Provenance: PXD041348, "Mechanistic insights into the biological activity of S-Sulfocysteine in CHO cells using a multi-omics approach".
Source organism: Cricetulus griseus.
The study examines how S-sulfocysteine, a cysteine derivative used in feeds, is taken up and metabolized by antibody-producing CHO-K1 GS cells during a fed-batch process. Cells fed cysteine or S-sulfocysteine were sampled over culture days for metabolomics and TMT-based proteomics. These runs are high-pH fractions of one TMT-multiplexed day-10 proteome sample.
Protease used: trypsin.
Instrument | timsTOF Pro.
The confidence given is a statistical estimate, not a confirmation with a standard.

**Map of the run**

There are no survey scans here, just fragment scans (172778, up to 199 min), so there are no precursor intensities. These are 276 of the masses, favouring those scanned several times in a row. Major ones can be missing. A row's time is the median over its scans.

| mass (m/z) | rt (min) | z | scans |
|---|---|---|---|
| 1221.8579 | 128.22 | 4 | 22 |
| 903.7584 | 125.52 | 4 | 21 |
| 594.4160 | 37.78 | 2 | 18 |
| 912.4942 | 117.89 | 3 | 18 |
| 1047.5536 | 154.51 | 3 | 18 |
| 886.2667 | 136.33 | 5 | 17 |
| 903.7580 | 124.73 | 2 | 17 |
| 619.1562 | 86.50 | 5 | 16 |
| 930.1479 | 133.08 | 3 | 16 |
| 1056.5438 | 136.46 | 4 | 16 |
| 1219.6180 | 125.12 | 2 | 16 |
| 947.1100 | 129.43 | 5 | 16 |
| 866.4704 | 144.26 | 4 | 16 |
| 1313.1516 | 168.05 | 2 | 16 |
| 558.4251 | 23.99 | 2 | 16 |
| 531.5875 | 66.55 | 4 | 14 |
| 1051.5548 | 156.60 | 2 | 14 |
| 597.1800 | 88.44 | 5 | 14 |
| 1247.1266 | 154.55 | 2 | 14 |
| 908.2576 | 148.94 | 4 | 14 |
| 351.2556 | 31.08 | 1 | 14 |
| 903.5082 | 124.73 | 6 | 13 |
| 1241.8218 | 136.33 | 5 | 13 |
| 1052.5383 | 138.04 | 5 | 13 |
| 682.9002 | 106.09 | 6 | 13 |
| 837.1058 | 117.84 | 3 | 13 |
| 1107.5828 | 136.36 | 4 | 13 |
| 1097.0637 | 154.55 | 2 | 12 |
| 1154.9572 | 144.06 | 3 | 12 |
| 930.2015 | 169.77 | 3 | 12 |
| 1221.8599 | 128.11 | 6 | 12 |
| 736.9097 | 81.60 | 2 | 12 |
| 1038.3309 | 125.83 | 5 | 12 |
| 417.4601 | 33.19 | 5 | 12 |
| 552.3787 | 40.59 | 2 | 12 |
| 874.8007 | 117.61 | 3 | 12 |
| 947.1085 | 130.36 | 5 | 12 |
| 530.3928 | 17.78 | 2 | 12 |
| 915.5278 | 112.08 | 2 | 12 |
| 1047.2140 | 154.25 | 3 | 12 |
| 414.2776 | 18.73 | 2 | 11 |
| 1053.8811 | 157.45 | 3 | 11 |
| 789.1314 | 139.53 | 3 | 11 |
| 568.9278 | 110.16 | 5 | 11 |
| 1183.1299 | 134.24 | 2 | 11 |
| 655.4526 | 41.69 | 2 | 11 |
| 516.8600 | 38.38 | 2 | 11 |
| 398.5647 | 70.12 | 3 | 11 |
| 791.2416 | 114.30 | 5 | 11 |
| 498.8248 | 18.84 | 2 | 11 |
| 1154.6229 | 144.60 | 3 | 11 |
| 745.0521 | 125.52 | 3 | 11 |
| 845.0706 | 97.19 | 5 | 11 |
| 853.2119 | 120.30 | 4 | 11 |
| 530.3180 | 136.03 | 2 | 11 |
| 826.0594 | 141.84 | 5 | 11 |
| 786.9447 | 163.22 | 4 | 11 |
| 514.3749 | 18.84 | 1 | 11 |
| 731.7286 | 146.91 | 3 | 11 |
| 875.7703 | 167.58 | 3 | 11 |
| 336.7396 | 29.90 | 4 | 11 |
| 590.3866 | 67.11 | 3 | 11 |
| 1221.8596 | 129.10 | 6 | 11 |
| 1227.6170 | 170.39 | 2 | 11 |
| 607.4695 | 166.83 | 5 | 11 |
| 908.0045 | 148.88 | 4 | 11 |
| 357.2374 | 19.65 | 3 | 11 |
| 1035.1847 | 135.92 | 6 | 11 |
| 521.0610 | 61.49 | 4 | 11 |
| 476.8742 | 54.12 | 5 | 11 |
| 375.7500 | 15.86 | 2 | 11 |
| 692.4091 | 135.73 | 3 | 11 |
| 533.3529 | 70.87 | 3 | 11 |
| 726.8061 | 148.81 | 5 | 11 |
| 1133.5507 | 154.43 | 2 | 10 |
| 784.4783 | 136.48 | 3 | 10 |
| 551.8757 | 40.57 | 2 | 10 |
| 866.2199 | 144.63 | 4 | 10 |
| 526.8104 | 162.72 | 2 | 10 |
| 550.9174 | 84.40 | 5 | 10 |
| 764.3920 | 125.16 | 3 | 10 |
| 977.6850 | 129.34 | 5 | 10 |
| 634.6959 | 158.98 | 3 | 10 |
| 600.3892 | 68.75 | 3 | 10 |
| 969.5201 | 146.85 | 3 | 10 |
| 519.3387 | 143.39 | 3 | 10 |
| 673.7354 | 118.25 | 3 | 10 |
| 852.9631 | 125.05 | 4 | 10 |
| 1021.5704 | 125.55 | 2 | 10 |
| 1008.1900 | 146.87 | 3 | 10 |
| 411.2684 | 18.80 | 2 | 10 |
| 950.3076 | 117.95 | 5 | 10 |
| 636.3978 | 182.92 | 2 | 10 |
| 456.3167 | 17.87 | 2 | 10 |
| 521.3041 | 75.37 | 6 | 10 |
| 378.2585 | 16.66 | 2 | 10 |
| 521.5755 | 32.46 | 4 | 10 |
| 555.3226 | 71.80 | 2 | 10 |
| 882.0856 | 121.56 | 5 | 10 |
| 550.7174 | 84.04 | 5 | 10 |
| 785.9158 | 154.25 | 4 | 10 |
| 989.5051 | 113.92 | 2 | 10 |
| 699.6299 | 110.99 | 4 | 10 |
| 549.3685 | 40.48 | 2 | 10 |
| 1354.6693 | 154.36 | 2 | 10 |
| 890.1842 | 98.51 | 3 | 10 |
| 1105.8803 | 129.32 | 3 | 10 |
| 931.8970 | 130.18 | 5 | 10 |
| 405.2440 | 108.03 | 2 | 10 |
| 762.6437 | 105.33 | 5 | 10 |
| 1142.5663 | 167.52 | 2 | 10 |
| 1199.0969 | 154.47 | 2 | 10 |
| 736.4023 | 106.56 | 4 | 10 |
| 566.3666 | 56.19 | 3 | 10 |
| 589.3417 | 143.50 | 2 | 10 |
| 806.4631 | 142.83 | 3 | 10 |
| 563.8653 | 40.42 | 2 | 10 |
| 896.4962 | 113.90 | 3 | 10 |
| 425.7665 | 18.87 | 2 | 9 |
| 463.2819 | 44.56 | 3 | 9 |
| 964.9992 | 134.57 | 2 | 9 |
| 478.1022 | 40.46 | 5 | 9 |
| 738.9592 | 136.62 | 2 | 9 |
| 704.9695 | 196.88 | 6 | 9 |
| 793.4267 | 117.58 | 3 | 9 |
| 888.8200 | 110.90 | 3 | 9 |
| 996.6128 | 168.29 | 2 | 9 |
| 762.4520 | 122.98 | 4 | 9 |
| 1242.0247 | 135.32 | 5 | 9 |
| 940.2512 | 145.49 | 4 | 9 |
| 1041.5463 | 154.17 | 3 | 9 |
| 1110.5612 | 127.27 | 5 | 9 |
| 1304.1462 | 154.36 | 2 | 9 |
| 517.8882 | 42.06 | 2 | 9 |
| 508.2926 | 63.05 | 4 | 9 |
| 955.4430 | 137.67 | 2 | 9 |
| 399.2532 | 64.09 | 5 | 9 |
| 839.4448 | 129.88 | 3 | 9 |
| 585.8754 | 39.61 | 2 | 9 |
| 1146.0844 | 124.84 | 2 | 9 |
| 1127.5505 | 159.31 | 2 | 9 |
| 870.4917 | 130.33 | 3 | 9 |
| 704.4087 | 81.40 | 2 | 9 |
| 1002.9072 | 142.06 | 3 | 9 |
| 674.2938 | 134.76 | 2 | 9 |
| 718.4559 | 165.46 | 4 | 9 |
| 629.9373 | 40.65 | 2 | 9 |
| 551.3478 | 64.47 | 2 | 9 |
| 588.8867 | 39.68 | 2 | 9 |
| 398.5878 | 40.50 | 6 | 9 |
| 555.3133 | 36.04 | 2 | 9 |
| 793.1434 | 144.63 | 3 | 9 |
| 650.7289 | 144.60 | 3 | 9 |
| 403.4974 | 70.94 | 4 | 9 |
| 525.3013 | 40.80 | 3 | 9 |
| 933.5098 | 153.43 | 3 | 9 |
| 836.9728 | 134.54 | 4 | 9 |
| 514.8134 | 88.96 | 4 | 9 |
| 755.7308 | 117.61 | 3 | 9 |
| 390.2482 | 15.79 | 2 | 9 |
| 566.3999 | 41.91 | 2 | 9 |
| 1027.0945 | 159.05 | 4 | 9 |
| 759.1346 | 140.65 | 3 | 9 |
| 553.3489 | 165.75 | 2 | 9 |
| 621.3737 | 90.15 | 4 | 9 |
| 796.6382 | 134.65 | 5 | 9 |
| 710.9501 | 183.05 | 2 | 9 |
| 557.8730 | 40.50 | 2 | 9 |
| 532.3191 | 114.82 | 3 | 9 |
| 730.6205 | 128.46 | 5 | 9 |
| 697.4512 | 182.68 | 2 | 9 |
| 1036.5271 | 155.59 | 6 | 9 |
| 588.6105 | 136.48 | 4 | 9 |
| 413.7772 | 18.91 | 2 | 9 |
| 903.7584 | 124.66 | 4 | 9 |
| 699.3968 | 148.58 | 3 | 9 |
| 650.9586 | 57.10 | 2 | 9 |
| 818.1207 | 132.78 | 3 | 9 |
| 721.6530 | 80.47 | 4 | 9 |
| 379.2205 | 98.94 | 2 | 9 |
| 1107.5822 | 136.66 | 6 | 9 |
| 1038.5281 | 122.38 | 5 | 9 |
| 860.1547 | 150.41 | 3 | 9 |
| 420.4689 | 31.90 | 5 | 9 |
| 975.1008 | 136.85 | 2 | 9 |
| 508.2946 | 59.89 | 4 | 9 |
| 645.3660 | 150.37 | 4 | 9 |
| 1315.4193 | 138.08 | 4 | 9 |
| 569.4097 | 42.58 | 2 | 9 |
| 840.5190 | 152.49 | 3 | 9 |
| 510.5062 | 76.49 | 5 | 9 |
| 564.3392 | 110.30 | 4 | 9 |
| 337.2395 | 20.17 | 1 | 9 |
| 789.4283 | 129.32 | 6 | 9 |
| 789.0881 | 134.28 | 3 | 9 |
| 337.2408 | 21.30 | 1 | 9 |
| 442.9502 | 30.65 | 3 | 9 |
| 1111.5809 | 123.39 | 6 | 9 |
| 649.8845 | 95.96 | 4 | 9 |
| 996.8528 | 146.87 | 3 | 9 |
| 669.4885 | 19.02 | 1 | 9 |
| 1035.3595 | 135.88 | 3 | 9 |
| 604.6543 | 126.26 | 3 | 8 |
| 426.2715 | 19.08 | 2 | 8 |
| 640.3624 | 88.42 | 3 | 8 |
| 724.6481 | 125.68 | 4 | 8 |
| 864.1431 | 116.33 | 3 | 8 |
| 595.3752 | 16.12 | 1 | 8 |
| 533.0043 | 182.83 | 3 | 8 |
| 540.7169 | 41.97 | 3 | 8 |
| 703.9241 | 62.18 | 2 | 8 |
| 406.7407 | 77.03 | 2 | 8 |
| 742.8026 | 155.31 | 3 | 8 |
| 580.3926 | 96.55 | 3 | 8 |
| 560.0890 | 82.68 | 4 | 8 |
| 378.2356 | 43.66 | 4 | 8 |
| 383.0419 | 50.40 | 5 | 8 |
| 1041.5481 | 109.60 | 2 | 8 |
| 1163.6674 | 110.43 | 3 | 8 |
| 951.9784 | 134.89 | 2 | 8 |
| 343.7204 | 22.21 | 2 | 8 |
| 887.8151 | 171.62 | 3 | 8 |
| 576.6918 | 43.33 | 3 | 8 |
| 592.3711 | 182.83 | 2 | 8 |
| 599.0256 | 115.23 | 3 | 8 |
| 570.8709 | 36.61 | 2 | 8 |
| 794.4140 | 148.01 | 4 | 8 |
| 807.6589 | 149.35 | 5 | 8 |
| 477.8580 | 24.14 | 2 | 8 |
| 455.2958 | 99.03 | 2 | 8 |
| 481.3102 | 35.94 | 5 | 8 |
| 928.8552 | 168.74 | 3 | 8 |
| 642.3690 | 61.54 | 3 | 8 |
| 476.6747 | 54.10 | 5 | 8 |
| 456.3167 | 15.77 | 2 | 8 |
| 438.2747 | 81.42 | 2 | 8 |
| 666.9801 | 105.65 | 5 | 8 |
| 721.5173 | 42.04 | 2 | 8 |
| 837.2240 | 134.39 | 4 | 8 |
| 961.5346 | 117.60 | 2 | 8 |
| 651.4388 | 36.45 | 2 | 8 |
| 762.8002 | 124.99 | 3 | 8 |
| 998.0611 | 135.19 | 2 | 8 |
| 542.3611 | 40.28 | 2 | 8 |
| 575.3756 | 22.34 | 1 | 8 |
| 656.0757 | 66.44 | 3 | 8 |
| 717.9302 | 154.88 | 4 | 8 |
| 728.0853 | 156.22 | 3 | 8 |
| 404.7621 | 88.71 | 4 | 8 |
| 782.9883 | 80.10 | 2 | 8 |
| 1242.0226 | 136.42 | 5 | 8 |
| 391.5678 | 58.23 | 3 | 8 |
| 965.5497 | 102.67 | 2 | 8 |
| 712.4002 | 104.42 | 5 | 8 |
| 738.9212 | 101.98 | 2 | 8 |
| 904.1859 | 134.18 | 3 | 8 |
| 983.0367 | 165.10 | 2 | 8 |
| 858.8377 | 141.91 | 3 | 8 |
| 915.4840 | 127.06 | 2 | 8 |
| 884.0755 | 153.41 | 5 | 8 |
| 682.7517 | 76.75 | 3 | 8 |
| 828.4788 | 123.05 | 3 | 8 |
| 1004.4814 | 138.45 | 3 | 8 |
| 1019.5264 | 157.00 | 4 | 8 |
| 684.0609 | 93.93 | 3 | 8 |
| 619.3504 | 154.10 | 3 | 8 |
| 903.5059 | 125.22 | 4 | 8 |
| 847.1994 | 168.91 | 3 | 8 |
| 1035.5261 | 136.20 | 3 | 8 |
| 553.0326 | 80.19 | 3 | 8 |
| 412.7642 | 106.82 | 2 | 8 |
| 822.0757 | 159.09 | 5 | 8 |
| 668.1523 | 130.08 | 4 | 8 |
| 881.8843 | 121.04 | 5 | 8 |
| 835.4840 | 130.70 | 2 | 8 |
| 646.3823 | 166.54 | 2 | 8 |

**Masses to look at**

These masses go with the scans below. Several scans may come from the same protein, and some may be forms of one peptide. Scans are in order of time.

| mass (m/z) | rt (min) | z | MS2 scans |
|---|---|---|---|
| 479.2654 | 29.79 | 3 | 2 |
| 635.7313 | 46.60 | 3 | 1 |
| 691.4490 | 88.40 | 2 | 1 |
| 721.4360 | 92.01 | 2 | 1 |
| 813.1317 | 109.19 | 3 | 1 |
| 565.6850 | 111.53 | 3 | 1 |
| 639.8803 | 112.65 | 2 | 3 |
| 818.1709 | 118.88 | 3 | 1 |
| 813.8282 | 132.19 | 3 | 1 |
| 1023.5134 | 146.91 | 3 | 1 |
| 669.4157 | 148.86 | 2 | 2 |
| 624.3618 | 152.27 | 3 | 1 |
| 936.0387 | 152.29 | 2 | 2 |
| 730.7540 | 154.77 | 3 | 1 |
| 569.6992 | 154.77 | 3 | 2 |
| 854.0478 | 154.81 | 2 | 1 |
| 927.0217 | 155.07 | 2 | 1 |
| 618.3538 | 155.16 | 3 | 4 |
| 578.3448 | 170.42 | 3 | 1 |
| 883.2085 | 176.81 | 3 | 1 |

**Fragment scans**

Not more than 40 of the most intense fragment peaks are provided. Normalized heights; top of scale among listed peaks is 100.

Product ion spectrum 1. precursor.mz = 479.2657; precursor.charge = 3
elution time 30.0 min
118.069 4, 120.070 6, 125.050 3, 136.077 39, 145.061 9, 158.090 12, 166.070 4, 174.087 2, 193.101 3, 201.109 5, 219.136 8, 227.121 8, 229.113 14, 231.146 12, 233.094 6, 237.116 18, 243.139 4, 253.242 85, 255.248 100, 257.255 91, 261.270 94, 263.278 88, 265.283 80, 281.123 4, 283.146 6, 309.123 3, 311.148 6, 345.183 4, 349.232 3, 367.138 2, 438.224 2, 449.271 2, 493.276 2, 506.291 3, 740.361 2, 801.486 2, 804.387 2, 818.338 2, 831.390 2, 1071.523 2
Potential peptides: no reliable match

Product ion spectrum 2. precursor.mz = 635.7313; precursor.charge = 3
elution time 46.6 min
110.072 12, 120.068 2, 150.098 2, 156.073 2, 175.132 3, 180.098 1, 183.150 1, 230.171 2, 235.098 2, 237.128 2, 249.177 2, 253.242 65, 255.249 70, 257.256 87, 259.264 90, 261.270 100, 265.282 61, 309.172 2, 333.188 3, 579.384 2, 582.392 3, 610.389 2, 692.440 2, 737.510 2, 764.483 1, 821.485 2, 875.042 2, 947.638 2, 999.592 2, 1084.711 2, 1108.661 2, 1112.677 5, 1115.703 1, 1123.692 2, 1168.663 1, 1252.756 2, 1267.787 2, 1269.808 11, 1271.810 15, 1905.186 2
Potential peptides:
1. (tmtpro)-K(tmtpro)PLHGGQQK(tmtpro), probability 90%
Peak labels: 110.07 = immonium H, 579.38 = y2, 737.51 = b1, 821.49 = y5, 947.64 = b3, 1084.71 = b4, 1168.66 = y8, 1905.19 = precursor

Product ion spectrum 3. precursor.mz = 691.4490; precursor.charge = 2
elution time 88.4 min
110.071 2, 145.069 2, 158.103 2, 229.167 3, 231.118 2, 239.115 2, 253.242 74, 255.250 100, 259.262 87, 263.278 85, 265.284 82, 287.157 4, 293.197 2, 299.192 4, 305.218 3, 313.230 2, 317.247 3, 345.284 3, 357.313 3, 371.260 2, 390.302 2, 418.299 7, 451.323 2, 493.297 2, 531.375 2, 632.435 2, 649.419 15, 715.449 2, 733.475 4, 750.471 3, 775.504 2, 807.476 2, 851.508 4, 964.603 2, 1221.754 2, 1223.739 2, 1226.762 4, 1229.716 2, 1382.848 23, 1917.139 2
Potential peptides:
1. (tmtpro)-IITTPTK(tmtpro), probability 90%
Peak labels: 390.30 = a1, 418.30 = b1, 451.32 = y1, 531.38 = b2, 632.44 = b3, 649.42 = y3, 733.48 = b4, 750.47 = y4, 851.51 = y5, 964.60 = y6

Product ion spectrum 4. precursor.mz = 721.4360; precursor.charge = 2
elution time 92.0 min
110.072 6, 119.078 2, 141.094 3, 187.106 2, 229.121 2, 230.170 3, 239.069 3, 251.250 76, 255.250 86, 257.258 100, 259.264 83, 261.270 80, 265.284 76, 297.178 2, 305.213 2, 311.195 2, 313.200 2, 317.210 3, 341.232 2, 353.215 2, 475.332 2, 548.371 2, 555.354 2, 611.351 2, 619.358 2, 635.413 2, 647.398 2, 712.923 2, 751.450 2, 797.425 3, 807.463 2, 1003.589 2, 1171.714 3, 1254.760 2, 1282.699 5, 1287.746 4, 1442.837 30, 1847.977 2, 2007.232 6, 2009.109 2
Potential peptides:
1. (tmtpro)-GLQGFSPK(tmtpro), probability 90%
Peak labels: 305.21 = tag ion, 548.37 = y2, 635.41 = y3, 712.92 = precursor-NH3(2+), 807.46 = b5

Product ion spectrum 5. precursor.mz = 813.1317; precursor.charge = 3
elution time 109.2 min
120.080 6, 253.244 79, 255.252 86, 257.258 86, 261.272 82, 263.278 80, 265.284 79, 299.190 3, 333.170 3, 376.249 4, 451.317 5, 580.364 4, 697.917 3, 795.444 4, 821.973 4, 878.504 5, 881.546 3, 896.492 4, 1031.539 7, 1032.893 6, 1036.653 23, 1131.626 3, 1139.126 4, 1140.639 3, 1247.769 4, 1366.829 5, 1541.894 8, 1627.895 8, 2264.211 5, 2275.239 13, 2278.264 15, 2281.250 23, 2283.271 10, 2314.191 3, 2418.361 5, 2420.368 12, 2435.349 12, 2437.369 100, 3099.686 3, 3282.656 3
Potential peptides:
1. (tmtpro)-ALK(tmtpro)DPNFFTNTEK(tmtpro), probability 90%
Peak labels: 120.08 = immonium F, 376.25 = b1, 451.32 = y1, 580.36 = y2, 697.92 = b7(2+), 795.44 = y4, 821.97 = b9(2+), 878.50 = y5-H2O, 896.49 = y5, 1036.65 = b4, 1247.77 = b6, 1541.89 = b8, 2437.37 = precursor

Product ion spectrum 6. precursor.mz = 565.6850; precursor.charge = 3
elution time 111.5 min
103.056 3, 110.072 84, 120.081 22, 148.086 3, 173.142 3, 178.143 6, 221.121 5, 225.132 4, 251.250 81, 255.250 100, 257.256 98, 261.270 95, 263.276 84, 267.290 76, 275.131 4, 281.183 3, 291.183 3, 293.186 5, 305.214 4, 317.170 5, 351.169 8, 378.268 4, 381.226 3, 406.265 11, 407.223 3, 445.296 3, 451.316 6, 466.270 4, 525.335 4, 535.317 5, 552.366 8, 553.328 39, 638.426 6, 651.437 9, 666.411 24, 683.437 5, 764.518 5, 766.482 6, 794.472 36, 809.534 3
Potential peptides:
1. (tmtpro)-TFLQHLVTK(tmtpro), probability 99%
Peak labels: 110.07 = immonium H, 120.08 = immonium F, 305.21 = tag ion, 378.27 = a1, 406.27 = b1, 451.32 = y1, 466.27 = b5(2+), 525.34 = a2, 535.32 = b2-H2O, 552.37 = y2, 553.33 = b2, 638.43 = a3, 651.44 = y3, 666.41 = b3, 764.52 = y4, 794.47 = b4

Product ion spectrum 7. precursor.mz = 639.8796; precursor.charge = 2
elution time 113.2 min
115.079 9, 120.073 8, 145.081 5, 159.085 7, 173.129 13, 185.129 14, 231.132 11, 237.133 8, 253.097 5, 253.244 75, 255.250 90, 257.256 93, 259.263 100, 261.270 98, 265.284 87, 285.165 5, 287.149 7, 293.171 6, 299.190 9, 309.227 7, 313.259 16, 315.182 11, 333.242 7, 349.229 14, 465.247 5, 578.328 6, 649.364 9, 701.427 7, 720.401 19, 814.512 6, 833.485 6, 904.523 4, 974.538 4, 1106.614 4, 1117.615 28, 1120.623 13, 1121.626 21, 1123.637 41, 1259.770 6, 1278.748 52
Potential peptides:
1. (tmtpro)-C(cam)LAALASLR, probability 90%
Peak labels: 465.25 = b1, 578.33 = b2, 649.36 = b3, 701.43 = y7, 720.40 = b4, 814.51 = y8, 833.49 = b5, 904.52 = b6, 1278.75 = precursor

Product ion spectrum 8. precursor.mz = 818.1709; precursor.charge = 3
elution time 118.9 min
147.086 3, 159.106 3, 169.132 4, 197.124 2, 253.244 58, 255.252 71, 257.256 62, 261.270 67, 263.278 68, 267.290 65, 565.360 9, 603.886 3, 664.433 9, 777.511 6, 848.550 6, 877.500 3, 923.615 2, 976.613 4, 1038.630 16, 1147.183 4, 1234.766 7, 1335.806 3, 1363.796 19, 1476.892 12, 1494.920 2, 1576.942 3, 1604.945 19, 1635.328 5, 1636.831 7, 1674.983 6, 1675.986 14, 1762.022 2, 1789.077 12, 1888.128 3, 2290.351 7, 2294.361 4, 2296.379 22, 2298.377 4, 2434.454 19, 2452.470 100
Potential peptides:
1. (tmtpro)-SVK(tmtpro)DPVEIQALVNK(tmtpro), probability 99%
Peak labels: 565.36 = y2, 664.43 = y3, 777.51 = y4, 848.55 = y5, 923.62 = b3, 976.61 = y6, 1038.63 = b4, 1234.77 = b6, 1335.81 = a7, 1363.80 = b7, 1476.89 = b8, 1576.94 = a9, 1604.95 = b9, 1675.99 = b10, 1789.08 = b11, 1888.13 = b12

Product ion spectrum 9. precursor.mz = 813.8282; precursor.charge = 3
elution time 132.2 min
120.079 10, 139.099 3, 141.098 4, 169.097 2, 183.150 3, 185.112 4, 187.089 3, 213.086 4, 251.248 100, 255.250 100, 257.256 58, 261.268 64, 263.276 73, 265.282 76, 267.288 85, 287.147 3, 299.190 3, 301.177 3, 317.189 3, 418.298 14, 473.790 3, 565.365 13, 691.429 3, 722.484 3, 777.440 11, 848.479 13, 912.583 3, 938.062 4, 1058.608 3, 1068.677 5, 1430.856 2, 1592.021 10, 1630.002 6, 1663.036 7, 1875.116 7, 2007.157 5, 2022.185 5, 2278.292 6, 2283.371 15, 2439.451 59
Potential peptides:
1. (tmtpro)-LFPDAPLALEANK(tmtpro)K(tmtpro), probability 90%
Peak labels: 120.08 = immonium F, 418.30 = b1, 565.37 = b2, 691.43 = y7(2+), 777.44 = b4, 848.48 = b5, 938.06 = y12(2+), 1663.04 = y10, 1875.12 = y12, 2022.19 = y13

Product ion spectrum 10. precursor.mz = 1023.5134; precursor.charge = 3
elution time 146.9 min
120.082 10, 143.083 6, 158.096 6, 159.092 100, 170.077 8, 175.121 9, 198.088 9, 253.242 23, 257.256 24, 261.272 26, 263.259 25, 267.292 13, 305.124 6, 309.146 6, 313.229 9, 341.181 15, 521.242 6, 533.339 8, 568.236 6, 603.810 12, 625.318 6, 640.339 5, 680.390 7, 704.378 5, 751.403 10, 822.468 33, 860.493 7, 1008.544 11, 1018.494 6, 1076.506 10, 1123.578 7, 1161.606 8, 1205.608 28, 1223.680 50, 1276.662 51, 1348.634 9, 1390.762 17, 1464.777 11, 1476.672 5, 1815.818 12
Potential peptides:
1. (tmtpro)-LDFAAWNTAIGGAAGGGGTGLQEQQMSR, probability 90%
Peak labels: 120.08 = immonium F, 159.09 = immonium W, 175.12 = y1, 521.24 = y4, 680.39 = b3, 822.47 = b5, 1008.54 = b6, 1076.51 = y9, 1205.61 = b8-H2O, 1276.66 = b9-H2O, 1348.63 = y13, 1464.78 = b11, 1476.67 = y15

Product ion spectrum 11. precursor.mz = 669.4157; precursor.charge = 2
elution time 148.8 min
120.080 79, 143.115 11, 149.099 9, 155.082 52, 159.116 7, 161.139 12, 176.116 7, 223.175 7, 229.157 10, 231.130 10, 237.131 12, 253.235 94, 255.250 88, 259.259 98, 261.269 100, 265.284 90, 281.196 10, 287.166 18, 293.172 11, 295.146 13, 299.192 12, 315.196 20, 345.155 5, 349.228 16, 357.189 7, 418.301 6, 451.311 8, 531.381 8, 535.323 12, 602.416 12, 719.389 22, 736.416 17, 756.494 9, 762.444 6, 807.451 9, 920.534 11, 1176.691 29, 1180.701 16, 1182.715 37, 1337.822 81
Potential peptides:
1. (tmtpro)-ILAPGIFFR, probability 98%
Peak labels: 120.08 = immonium F, 418.30 = b1, 531.38 = b2, 602.42 = b3, 719.39 = y6-NH3, 736.42 = y6, 756.49 = b5, 807.45 = y7, 920.53 = y8, 1337.82 = precursor

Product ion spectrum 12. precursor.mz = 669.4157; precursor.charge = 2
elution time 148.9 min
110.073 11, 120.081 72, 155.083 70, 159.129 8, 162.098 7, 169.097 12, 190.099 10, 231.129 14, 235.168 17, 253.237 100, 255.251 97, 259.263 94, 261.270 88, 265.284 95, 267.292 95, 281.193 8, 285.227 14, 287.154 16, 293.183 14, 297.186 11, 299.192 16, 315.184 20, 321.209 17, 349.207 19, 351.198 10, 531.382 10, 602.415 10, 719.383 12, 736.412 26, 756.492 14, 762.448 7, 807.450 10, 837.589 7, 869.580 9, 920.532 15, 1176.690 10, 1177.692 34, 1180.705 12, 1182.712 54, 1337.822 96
Same precursor as scan 11 and at about the same time. Shared peaks include scan 11's b2, b3, b5, y6, y7 and y8.
Potential peptides:
1. (tmtpro)-ILAPGIFFR, probability 90%
Peak labels: 120.08 = immonium F, 531.38 = b2, 602.42 = b3, 719.38 = y6-NH3, 736.41 = y6, 756.49 = b5, 807.45 = y7, 869.58 = b6, 920.53 = y8, 1337.82 = precursor

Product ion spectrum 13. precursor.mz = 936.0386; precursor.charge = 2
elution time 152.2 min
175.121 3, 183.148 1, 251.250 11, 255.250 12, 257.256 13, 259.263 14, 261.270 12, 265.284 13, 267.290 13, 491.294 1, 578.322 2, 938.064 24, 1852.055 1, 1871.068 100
Potential peptides:
1. (tmtpro)-WSPIASALPELVQR, probability 60%
2. none of these, probability 40%
Peak labels: 175.12 = y1, 491.29 = b1, 578.32 = b2, 1871.07 = precursor

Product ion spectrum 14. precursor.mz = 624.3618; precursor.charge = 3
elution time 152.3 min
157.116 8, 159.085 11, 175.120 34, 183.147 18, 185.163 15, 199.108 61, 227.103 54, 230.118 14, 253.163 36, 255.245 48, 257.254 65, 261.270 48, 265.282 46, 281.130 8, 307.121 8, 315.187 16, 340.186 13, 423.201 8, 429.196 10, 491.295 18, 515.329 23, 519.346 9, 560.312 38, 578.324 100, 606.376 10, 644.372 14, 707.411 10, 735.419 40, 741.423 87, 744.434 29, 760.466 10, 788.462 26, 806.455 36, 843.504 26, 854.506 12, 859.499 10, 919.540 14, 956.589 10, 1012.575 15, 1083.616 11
Potential peptides:
1. (tmtpro)-WSPIASALPELVQR, probability 99%
Peak labels: 175.12 = y1, 340.19 = internal LPE, 491.30 = b1, 515.33 = y4, 560.31 = b2-H2O, 578.32 = b2, 644.37 = y5, 741.42 = y6, 760.47 = a4, 788.46 = b4, 854.51 = y7, 859.50 = b5, 1012.58 = y9, 1083.62 = y10

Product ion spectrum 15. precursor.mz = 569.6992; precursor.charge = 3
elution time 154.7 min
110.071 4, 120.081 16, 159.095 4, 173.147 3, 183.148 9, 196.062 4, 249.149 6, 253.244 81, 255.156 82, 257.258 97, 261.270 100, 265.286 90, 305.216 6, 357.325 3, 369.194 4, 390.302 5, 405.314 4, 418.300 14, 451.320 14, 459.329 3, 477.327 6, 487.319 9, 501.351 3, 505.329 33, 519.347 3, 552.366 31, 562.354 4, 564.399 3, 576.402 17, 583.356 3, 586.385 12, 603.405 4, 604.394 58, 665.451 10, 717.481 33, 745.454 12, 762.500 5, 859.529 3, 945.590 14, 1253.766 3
Potential peptides:
1. (tmtpro)-LSVILDPLTK(tmtpro), probability 99%
Peak labels: 305.22 = tag ion, 390.30 = a1, 418.30 = b1, 451.32 = y1, 487.32 = b2-H2O, 505.33 = b2, 552.37 = y2, 576.40 = a3, 586.39 = b3-H2O, 604.39 = b3, 665.45 = y3, 717.48 = b4, 762.50 = y4, 859.53 = y5-H2O, 945.59 = b6

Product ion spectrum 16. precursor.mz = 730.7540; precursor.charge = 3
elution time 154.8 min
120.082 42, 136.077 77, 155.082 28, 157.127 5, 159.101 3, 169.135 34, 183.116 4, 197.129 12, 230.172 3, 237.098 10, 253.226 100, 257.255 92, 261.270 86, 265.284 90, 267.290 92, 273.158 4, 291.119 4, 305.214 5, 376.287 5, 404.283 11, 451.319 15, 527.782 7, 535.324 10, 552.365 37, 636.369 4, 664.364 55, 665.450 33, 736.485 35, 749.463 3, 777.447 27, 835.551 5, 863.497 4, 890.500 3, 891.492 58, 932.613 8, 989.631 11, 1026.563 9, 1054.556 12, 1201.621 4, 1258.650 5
Potential peptides:
1. (tmtpro)-VMEINYFGPVALTK(tmtpro), probability 99%
Peak labels: 120.08 = immonium F, 136.08 = immonium Y, 155.08 = internal GP, 169.14 = internal PV-CO, 197.13 = internal PV, 305.21 = tag ion, 376.29 = a1, 404.28 = b1, 451.32 = y1, 535.32 = b2, 552.37 = y2, 636.37 = a3, 664.36 = b3, 665.45 = y3, 736.49 = y4, 777.45 = b4, 835.55 = y5, 863.50 = a5, 891.49 = b5, 932.61 = y6, 989.63 = y7, 1026.56 = a6, 1054.56 = b6, 1201.62 = b7, 1258.65 = b8

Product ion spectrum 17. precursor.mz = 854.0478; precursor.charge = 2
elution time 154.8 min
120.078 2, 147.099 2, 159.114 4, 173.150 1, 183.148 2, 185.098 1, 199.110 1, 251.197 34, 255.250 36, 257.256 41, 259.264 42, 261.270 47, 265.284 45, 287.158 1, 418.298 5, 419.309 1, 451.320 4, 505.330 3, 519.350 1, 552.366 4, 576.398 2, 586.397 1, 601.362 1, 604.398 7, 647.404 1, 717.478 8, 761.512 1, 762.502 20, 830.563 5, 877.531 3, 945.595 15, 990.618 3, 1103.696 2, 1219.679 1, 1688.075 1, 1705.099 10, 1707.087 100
The same neutral mass as scan 15, at another charge and at about the same time. The peaks in common include that scan's b1, b2, b3, b4, b6, y1, y2 and y4.
Potential peptides:
1. (tmtpro)-LSVILDPLTK(tmtpro), probability 99%
Peak labels: 418.30 = b1, 451.32 = y1, 505.33 = b2, 552.37 = y2, 576.40 = a3, 604.40 = b3, 717.48 = b4, 762.50 = y4, 830.56 = b5, 877.53 = y5, 945.60 = b6, 990.62 = y6, 1103.70 = y7, 1707.09 = precursor

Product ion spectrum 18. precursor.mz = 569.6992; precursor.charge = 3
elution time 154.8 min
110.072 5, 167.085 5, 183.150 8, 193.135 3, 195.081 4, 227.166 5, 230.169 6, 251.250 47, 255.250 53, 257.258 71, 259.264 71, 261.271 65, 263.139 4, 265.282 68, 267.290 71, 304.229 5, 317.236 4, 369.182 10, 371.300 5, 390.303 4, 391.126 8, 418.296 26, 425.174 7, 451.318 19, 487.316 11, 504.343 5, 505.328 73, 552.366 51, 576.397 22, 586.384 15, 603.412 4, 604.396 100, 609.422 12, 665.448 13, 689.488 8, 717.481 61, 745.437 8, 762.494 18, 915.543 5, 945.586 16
The same precursor as scan 15 and at about the same time. The peaks in common include scan 15's b2, b3, b4, b6, y1, y2, y3 and y4.
Potential peptides:
1. (tmtpro)-LSVILDPLTK(tmtpro), probability 99%
Peak labels: 390.30 = a1, 418.30 = b1, 451.32 = y1, 487.32 = b2-H2O, 505.33 = b2, 552.37 = y2, 576.40 = a3, 586.38 = b3-H2O, 604.40 = b3, 665.45 = y3, 689.49 = a4, 717.48 = b4, 762.49 = y4, 945.59 = b6

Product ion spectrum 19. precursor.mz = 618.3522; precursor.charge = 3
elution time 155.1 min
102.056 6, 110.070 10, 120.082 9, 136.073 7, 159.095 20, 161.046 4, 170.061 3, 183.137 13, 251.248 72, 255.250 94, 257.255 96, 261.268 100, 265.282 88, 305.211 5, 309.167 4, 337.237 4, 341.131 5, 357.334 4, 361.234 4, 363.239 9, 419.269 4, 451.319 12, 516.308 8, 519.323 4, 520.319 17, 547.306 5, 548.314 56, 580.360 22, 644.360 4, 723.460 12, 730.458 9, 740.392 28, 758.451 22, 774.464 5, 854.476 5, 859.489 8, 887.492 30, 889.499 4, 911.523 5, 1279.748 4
Potential peptides:
1. (tmtpro)-GWPLELLC(cam)EK(tmtpro), probability 95%
Peak labels: 102.06 = immonium E, 305.21 = tag ion, 451.32 = y1, 520.32 = a2, 548.31 = b2, 580.36 = y2, 730.46 = a4, 740.39 = y3, 758.45 = b4, 887.49 = b5

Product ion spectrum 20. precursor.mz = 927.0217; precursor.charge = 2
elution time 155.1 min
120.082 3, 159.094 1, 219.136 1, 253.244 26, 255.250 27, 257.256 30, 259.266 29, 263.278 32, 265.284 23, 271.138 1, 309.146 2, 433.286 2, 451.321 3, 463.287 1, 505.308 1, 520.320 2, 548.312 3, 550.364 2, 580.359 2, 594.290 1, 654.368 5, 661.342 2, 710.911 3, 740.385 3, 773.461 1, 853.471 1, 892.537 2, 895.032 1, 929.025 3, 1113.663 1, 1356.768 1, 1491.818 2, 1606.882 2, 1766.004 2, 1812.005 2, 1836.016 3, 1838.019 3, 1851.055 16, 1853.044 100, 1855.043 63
Same neutral mass as scan 19, in a different charge state and at about the same time. The peaks in common include that scan's b2, y1, y2 and y3.
Potential peptides:
1. (tmtpro)-GWPLELLC(cam)EK(tmtpro), probability 85%
2. none of these, probability 15%
Peak labels: 159.09 = immonium W, 451.32 = y1, 520.32 = a2, 548.31 = b2, 580.36 = y2, 740.39 = y3, 853.47 = y4, 1113.66 = b7, 1491.82 = y9, 1853.04 = precursor

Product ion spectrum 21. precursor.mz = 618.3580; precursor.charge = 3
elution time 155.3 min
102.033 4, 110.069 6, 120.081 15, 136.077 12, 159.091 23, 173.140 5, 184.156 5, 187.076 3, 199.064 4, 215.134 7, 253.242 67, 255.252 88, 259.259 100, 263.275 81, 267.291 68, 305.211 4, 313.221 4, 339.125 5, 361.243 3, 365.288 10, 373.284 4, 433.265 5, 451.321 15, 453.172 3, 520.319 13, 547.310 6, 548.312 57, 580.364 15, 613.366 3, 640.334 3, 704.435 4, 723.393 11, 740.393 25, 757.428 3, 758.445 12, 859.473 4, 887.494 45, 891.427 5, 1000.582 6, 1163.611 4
The same precursor as scan 19 and at about the same time. The peaks in common include that scan's b2, b4, b5, y1, y2 and y3.
Potential peptides:
1. (tmtpro)-GWPLELLC(cam)EK(tmtpro), probability 95%
Peak labels: 159.09 = immonium W, 451.32 = y1, 520.32 = a2, 548.31 = b2, 580.36 = y2, 740.39 = y3, 758.45 = b4, 887.49 = b5, 1000.58 = b6

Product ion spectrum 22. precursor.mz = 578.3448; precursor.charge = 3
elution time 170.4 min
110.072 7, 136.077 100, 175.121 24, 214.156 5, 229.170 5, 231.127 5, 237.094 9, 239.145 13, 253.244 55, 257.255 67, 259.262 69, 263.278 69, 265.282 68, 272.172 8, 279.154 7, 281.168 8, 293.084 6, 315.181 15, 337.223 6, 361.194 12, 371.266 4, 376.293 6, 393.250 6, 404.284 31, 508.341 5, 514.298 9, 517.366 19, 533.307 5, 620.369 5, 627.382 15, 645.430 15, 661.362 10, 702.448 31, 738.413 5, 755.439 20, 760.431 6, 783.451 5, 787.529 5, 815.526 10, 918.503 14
Potential peptides:
1. (tmtpro)-VLQGLYQLLEPR, probability 99%
Peak labels: 136.08 = immonium Y, 175.12 = y1, 272.17 = y2, 376.29 = a1, 404.28 = b1, 514.30 = y4, 517.37 = b2, 627.38 = y5, 645.43 = b3, 702.45 = b4, 738.41 = y6-NH3, 755.44 = y6, 815.53 = b5, 918.50 = y7

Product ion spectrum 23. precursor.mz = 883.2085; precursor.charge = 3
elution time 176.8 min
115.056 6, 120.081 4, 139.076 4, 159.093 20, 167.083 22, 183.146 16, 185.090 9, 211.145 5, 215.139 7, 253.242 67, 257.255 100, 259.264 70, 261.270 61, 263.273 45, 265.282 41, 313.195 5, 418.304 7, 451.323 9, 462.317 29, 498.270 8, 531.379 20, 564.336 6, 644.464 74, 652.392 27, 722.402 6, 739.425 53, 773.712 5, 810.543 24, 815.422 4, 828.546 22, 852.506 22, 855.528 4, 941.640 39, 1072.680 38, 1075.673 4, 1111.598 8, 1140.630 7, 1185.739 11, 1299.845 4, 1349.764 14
Potential peptides:
1. (tmtpro)-IIIPSLMLLPLTWLSSNK(tmtpro), probability 99%
Peak labels: 159.09 = immonium W, 185.09 = internal PS, 211.15 = internal IP, 215.14 = internal LT, 418.30 = b1, 451.32 = y1, 498.27 = internal PLTW, 531.38 = b2, 644.46 = b3, 652.39 = y3, 722.40 = y4-NH3, 739.43 = y4, 810.54 = b5-H2O, 828.55 = b5, 852.51 = y5, 941.64 = b6, 1072.68 = b7, 1185.74 = b8, 1349.76 = y9

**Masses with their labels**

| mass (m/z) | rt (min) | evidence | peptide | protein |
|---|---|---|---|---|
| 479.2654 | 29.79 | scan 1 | unassigned | - |
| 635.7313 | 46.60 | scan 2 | (tmtpro)-K(tmtpro)PLHGGQQK(tmtpro) | Ilf3 |
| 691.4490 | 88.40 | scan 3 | (tmtpro)-IITTPTK(tmtpro) | Kif15 |
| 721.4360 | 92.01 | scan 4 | (tmtpro)-GLQGFSPK(tmtpro) | Kif15 |
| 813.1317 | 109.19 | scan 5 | (tmtpro)-ALK(tmtpro)DPNFFTNTEK(tmtpro) | Kif15 |
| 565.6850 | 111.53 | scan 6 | (tmtpro)-TFLQHLVTK(tmtpro) | Kif15 |
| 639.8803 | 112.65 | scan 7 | (tmtpro)-C(cam)LAALASLR | Ilf3 |
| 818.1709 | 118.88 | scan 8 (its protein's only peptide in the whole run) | (tmtpro)-SVK(tmtpro)DPVEIQALVNK(tmtpro) | Lyrm4 (rests on one peptide) |
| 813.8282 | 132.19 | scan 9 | (tmtpro)-LFPDAPLALEANK(tmtpro)K(tmtpro) | Ilf3 |
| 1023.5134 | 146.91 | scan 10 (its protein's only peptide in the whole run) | (tmtpro)-LDFAAWNTAIGGAAGGGGTGLQEQQMSR | Arap3 (rests on one peptide) |
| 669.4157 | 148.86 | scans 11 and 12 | (tmtpro)-ILAPGIFFR | Dhrs7b |
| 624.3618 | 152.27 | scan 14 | (tmtpro)-WSPIASALPELVQR | Dctn2 |
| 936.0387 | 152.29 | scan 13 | (tmtpro)-WSPIASALPELVQR (uncertain) | Dctn2, if the peptide is right |
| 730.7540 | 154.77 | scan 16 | (tmtpro)-VMEINYFGPVALTK(tmtpro) | Dhrs7b |
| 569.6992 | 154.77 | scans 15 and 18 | (tmtpro)-LSVILDPLTK(tmtpro) | NADH4 |
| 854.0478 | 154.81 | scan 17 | (tmtpro)-LSVILDPLTK(tmtpro) | NADH4 |
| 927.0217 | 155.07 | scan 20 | (tmtpro)-GWPLELLC(cam)EK(tmtpro) | Ilf3 |
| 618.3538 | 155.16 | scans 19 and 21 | (tmtpro)-GWPLELLC(cam)EK(tmtpro) | Ilf3 |
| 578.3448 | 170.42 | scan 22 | (tmtpro)-VLQGLYQLLEPR | Atp6v1e1 |
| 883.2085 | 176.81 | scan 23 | (tmtpro)-IIIPSLMLLPLTWLSSNK(tmtpro) | NADH4 |

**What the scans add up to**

- Scans 2, 7, 9, 19, 20 and 21: 4 peptides of Interleukin enhancer-binding factor 3 isoform X1 (Ilf3, A0A9J7FV24). These scans cover residues 221-229, 266-275, 610-623 and 757-765 of its 918 residues.
- Scans 3, 4, 5 and 6: 4 peptides of Kinesin-like protein KIF15 (Kif15, A0A8C2QL71). These scans cover residues 563-583, 658-664 and 1171-1179 of its 1389 residues.
- Scans 11, 12 and 16: 2 peptides of Dehydrogenase/reductase SDR family member 7B (Dhrs7b, A0A8C2QP69). These scans cover residues 162-175 and 302-310 of its 325 residues.
- Scans 15, 17, 18 and 23: 2 peptides of NADH-ubiquinone oxidoreductase chain 4 (NADH4, Q27PP6). These scans cover residues 4-21 and 246-255 of its 459 residues.